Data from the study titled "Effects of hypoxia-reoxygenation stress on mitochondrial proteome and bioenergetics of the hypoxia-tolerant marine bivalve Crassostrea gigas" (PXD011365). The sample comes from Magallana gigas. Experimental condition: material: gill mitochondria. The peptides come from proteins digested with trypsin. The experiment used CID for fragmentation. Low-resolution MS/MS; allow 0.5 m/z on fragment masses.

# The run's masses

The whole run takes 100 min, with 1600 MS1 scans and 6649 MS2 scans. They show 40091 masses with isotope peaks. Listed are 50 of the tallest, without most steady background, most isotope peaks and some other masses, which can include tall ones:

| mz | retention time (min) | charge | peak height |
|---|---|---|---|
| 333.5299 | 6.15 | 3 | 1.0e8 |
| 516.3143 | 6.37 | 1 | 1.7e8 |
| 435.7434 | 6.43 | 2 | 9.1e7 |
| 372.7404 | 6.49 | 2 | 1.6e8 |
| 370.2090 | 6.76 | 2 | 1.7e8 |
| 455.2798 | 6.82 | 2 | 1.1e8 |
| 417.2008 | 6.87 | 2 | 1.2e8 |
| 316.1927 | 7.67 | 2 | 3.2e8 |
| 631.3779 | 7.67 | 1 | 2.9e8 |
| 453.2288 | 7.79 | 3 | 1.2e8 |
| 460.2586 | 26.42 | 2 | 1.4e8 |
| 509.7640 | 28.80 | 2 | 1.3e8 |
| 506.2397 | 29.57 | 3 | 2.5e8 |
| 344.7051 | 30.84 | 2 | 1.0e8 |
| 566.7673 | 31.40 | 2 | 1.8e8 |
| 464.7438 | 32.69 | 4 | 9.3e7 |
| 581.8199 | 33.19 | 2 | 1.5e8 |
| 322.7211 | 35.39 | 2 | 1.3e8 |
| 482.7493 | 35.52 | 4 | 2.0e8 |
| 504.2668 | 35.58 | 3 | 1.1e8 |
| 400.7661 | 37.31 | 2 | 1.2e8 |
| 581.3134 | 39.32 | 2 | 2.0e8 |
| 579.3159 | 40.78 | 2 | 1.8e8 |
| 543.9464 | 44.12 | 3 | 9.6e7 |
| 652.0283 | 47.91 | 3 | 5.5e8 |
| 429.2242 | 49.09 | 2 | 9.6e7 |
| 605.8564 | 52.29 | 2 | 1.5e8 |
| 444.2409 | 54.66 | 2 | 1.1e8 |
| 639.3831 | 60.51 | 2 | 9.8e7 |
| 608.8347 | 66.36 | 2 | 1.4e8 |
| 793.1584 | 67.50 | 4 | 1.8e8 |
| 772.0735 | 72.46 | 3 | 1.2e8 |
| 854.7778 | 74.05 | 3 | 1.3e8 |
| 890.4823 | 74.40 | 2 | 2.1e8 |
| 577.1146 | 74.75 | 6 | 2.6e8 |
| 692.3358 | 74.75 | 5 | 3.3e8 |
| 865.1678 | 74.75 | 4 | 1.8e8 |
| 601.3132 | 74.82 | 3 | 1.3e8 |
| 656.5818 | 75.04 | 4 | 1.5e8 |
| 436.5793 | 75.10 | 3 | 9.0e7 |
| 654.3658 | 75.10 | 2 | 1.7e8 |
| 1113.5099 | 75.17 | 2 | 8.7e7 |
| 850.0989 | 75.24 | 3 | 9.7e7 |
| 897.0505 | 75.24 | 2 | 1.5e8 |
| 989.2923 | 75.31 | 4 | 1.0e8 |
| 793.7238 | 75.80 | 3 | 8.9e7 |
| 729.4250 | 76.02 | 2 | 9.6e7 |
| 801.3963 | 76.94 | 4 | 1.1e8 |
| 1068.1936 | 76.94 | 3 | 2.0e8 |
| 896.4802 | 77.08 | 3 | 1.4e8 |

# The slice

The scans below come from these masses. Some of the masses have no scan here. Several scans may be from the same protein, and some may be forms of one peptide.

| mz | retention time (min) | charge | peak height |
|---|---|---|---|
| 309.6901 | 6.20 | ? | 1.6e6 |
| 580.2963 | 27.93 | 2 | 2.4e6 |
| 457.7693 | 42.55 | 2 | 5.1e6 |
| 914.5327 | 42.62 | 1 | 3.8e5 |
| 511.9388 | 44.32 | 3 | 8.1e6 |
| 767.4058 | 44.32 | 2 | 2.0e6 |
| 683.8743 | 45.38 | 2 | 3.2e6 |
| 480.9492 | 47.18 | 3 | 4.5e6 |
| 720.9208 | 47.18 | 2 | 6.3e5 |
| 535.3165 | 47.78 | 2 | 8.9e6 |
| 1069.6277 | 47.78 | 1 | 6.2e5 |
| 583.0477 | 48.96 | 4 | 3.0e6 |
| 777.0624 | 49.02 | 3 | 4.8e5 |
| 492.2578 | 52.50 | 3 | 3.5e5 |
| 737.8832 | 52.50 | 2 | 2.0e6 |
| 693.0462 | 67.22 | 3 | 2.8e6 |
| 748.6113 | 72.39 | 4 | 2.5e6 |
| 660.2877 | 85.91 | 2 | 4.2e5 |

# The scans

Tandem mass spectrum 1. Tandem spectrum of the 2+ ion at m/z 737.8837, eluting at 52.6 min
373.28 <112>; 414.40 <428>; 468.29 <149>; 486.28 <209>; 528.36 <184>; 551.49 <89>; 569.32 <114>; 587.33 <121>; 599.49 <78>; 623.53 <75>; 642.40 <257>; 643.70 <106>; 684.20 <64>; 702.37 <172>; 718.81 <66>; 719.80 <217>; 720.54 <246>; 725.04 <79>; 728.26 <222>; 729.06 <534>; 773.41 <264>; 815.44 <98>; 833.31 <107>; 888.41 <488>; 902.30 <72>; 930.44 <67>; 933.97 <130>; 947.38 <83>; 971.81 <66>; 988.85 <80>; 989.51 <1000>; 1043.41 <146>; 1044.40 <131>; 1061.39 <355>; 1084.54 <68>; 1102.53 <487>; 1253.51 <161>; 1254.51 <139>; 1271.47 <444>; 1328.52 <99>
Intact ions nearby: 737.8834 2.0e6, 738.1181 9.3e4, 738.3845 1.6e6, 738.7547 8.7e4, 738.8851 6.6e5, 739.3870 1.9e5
Leading candidate: TSALLTDMNNPIGK 99%
Identified fragments: 414.40 [y4]; 528.36 [y5]; 642.40 [y6]; 773.41 [y7]; 888.41 [y8]; 989.51 [y9]; 1102.53 [y10]; 373.28 [b4]; 486.28 [b5]; 587.33 [b6]; 702.37 [b7]; 833.31 [b8]; 947.38 [b9]; 1061.39 [b10]; 1271.47 [b12]; 1328.52 [b13]; 1084.54 [y10-H2O]; 599.49 [y11-H2O++]; 468.29 [b5-H2O]; 569.32 [b6-H2O]; 815.44 [b8-H2O]; 930.44 [b9-NH3]; 1043.41 [b10-H2O]; 729.06 [precursor-H2O++]

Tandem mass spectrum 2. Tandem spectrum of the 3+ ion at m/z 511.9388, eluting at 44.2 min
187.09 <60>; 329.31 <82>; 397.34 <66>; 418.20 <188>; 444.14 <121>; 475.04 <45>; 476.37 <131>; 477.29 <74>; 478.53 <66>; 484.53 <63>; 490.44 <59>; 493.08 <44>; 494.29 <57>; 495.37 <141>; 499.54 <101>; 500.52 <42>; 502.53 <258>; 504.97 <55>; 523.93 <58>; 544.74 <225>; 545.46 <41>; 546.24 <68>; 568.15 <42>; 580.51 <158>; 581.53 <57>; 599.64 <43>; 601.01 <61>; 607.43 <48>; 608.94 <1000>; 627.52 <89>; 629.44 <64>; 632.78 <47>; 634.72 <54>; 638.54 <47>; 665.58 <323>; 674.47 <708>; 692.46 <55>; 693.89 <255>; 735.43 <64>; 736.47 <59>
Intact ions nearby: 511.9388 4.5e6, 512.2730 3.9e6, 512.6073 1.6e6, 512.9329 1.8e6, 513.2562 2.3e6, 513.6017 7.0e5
Leading candidate: FGIGAVIQDKDQSR 99%
Identified fragments: 495.37 [y8++]; 544.74 [y9++]; 580.51 [y10++]; 608.94 [y11++]; 665.58 [y12++]; 444.14 [y12+++]; 693.89 [y13++]; 187.09 [b2-H2O]; 418.20 [a5]

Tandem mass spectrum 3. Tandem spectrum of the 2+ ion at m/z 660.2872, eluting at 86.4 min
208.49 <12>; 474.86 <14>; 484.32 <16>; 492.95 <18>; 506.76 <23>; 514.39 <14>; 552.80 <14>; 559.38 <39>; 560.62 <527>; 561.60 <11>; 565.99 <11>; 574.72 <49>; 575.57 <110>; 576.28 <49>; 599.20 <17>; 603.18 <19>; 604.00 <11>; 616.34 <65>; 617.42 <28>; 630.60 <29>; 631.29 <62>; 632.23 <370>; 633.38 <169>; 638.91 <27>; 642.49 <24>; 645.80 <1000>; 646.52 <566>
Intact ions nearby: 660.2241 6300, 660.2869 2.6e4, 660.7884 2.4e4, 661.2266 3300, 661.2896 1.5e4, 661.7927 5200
Leading candidate: unknown

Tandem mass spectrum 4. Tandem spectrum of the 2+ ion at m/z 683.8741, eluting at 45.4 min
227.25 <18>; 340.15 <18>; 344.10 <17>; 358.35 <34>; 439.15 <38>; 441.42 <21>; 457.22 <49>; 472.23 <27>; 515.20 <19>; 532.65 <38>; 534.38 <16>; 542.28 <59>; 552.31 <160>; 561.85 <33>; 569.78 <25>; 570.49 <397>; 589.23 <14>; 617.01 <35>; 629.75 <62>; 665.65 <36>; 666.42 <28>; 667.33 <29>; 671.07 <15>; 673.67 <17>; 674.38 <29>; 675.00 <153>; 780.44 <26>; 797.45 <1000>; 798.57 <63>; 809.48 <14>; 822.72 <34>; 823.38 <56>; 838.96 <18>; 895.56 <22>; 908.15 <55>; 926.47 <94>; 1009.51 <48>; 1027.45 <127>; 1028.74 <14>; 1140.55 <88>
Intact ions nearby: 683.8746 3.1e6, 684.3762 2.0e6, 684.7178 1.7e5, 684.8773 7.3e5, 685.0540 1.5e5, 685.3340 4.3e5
Leading candidate: ILLTEPPMNPNK 99%
Identified fragments: 358.35 [y3]; 472.23 [y4]; 797.45 [y7]; 926.47 [y8]; 1027.45 [y9]; 1140.55 [y10]; 441.42 [b4]; 667.33 [b6]; 895.56 [b8]; 780.44 [y7-NH3]; 561.85 [y10-H2O++]; 552.31 [b5-H2O]; 542.28 [a5]; 570.49 [b5 or y10++]; 675.00 [precursor-H2O++]; 798.57 [y7 13C]

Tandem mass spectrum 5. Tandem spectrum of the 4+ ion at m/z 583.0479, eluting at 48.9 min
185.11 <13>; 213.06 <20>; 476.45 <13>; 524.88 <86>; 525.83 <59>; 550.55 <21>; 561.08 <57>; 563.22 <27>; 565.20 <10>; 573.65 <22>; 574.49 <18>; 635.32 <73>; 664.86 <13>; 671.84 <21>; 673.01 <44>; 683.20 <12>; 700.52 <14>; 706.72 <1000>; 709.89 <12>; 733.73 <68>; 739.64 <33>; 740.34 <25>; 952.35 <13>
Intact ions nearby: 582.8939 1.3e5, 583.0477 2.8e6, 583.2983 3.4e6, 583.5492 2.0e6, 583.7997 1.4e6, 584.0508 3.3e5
Leading candidate: IVTITDDDKYTLPHDDAQLR 90%
Identified fragments: 524.88 [y13+++]; 563.22 [y14+++]; 635.32 [y16+++]; 673.01 [y17+++]; 706.72 [y18+++]; 739.64 [y19+++]; 740.34 [b7-H2O]

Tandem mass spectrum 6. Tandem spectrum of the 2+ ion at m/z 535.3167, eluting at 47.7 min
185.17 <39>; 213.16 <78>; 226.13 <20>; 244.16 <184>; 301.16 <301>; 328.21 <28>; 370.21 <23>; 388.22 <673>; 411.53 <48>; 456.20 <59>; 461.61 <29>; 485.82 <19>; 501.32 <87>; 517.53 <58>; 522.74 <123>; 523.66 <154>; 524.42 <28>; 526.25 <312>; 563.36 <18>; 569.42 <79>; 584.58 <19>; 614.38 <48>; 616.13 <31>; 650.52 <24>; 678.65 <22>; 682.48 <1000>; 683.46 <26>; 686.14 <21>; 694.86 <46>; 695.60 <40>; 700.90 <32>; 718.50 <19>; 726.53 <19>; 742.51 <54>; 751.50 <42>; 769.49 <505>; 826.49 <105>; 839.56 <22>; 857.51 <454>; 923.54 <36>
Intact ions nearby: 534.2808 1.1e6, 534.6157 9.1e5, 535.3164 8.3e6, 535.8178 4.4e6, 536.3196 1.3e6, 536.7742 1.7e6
Leading candidate: VLDKLLSGPQ 99%
Identified fragments: 244.16 [y2]; 301.16 [y3]; 388.22 [y4]; 501.32 [y5]; 614.38 [y6]; 742.51 [y7]; 857.51 [y8]; 213.16 [b2]; 328.21 [b3]; 456.20 [b4]; 569.42 [b5]; 682.48 [b6]; 769.49 [b7]; 826.49 [b8]; 923.54 [b9]; 226.13 [y2-H2O]; 370.21 [y4-H2O]; 839.56 [y8-H2O]; 751.50 [b7-H2O]; 185.17 [a2]; 526.25 [precursor-H2O++]; 683.46 [b6 13C]

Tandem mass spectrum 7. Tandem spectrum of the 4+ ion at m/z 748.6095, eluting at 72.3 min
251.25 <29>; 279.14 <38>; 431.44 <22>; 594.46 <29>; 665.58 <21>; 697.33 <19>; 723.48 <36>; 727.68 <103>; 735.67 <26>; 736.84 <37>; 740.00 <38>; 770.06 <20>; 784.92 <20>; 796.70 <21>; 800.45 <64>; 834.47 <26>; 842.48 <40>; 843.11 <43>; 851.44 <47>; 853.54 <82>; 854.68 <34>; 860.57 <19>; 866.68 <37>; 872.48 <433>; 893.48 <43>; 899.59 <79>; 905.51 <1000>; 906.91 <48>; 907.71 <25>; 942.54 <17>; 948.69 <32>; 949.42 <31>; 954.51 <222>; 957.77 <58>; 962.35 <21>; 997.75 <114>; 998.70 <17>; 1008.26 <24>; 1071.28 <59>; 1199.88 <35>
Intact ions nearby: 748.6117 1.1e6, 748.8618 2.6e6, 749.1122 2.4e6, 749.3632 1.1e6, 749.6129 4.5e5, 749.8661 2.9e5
Leading candidate: MFVGGLRDTTTEDDVREAFQEYGNIK 99%
Identified fragments: 431.44 [y4]; 594.46 [y5]; 723.48 [y6]; 851.44 [y7]; 727.68 [y12++]; 842.48 [y14++]; 906.91 [y15++]; 957.77 [y16++]; 1008.26 [y17++]; 853.54 [y22+++]; 872.48 [y23+++]; 905.51 [y24+++]; 954.51 [y25+++]; 279.14 [b2]; 962.35 [b17++]; 997.75 [b18++]; 1071.28 [b19++]; 1199.88 [b21++]; 251.25 [a2]

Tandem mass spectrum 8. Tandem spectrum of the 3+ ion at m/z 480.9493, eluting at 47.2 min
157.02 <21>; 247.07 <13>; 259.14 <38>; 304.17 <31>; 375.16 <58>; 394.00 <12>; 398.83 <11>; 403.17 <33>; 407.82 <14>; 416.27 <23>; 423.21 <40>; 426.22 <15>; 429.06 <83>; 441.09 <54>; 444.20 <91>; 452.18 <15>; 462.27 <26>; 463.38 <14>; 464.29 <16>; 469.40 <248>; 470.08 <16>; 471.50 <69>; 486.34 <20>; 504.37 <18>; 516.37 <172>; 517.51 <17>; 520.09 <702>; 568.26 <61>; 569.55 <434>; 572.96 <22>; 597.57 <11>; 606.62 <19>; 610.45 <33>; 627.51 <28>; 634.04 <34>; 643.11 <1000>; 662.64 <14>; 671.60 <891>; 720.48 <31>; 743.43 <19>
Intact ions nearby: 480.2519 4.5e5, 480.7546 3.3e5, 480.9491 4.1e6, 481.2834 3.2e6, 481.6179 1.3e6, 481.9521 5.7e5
Leading candidate: VGFVTGPRPLLER 99%
Identified fragments: 627.51 [y5]; 441.09 [y7++]; 469.40 [y8++]; 520.09 [y9++]; 643.11 [y11++]; 429.06 [y11+++]; 671.60 [y12++]; 403.17 [b4]; 610.45 [y5-NH3]; 486.34 [b5-H2O]; 569.55 [y10++ or b11++]

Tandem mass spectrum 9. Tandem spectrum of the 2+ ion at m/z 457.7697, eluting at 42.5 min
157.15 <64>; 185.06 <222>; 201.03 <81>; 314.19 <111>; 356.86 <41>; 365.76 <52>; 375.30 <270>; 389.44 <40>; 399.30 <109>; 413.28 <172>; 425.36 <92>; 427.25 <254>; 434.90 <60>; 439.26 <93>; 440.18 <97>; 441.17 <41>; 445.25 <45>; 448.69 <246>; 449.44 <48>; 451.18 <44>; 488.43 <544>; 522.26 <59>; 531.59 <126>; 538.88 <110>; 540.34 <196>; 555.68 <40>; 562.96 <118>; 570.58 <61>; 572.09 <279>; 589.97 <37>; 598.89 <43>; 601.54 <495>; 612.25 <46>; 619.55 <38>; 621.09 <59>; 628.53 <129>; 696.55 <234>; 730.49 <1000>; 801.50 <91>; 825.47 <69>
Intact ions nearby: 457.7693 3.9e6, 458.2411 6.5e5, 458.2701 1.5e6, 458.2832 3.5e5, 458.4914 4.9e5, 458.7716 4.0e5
Leading candidate: LAEILREA 99%
Identified fragments: 375.30 [y3]; 488.43 [y4]; 601.54 [y5]; 730.49 [y6]; 365.76 [y6++]; 801.50 [y7]; 185.06 [b2]; 314.19 [b3]; 427.25 [b4]; 540.34 [b5]; 696.55 [b6]; 825.47 [b7]; 413.28 [b7++]; 201.03 [y2-H2O]; 522.26 [b5-H2O]; 157.15 [a2]; 399.30 [a4]; 448.69 [precursor-H2O++]

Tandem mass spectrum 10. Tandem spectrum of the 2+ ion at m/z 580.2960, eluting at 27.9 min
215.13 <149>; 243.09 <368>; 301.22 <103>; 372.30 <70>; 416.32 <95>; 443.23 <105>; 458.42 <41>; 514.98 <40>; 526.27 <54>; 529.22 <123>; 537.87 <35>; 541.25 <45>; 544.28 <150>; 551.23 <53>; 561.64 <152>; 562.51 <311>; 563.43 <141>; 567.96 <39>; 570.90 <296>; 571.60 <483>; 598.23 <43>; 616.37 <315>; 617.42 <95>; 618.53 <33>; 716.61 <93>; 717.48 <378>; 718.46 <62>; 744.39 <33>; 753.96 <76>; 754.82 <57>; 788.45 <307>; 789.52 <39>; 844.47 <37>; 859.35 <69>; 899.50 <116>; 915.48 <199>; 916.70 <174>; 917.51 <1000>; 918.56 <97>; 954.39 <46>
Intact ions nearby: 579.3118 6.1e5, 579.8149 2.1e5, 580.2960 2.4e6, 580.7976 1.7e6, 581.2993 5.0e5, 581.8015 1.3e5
Leading candidate: LEEATSLDGPK 99%
Identified fragments: 301.22 [y3]; 416.32 [y4]; 529.22 [y5]; 616.37 [y6]; 717.48 [y7]; 788.45 [y8]; 917.51 [y9]; 243.09 [b2]; 372.30 [b3]; 443.23 [b4]; 544.28 [b5]; 744.39 [b7]; 859.35 [b8]; 598.23 [y6-H2O]; 899.50 [y9-H2O]; 526.27 [b5-H2O]; 215.13 [a2]; 571.60 [precursor-H2O++]; 617.42 [y6 13C]; 718.46 [y7 13C]; 789.52 [y8 13C]; 918.56 [y9 13C]

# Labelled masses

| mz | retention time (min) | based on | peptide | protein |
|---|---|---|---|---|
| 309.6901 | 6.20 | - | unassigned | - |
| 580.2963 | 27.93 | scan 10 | LEEATSLDGPK | Uncharacterized protein (A5LGH0) |
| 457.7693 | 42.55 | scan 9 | LAEILREA | Kynurenine/alpha-aminoadipate aminotransferase, mitochondrial (A0A8W8NBB0) |
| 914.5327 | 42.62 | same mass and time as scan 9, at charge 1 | LAEILREA | Kynurenine/alpha-aminoadipate aminotransferase, mitochondrial (A0A8W8NBB0) |
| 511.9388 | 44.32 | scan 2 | FGIGAVIQDKDQSR | Thymidine phosphorylase (A0A8W8J1Q4) |
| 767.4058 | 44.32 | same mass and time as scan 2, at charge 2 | FGIGAVIQDKDQSR | Thymidine phosphorylase (A0A8W8J1Q4) |
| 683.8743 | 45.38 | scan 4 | ILLTEPPMNPNK | Actin-related protein 2 (K1QFS4) |
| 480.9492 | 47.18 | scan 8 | VGFVTGPRPLLER | Kynurenine/alpha-aminoadipate aminotransferase, mitochondrial (A0A8W8NBB0) |
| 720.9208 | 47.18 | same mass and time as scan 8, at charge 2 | VGFVTGPRPLLER | Kynurenine/alpha-aminoadipate aminotransferase, mitochondrial (A0A8W8NBB0) |
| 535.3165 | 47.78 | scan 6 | VLDKLLSGPQ | Actin-related protein 2 (K1QFS4) |
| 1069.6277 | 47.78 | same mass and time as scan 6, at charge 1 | VLDKLLSGPQ | Actin-related protein 2 (K1QFS4) |
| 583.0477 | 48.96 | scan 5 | IVTITDDDKYTLPHDDAQLR | Uncharacterized protein (A5LGH0) |
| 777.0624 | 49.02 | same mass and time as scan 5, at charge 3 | IVTITDDDKYTLPHDDAQLR | Uncharacterized protein (A5LGH0) |
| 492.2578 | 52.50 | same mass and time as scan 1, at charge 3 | TSALLTDMNNPIGK | Thymidine phosphorylase (A0A8W8J1Q4) |
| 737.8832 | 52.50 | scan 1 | TSALLTDMNNPIGK | Thymidine phosphorylase (A0A8W8J1Q4) |
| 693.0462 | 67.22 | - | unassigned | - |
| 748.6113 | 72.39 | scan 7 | MFVGGLRDTTTEDDVREAFQEYGNIK | Heterogeneous nuclear ribonucleoprotein A2-like protein 1 (K1QXS6) |
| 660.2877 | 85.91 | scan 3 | unassigned | - |

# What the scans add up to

- Scans 1 and 2: 2 peptides of Thymidine phosphorylase (A0A8W8J1Q4, Magallana gigas). These scans cover residues 207-220 and 237-250 of its 448 residues.
- Scans 4 and 6: 2 peptides of Actin-related protein 2 (CGI_10013850, K1QFS4, Magallana gigas). These scans cover residues 107-118 and 385-394 of its 394 residues.
- Scans 5 and 10: 2 peptides of Uncharacterized protein (A5LGH0, Magallana gigas). These scans cover residues 70-89 and 108-118 of its 342 residues.
- Scans 8 and 9: 2 peptides of Kynurenine/alpha-aminoadipate aminotransferase, mitochondrial (A0A8W8NBB0, Magallana gigas). These scans cover residues 270-282 and 415-422 of its 422 residues.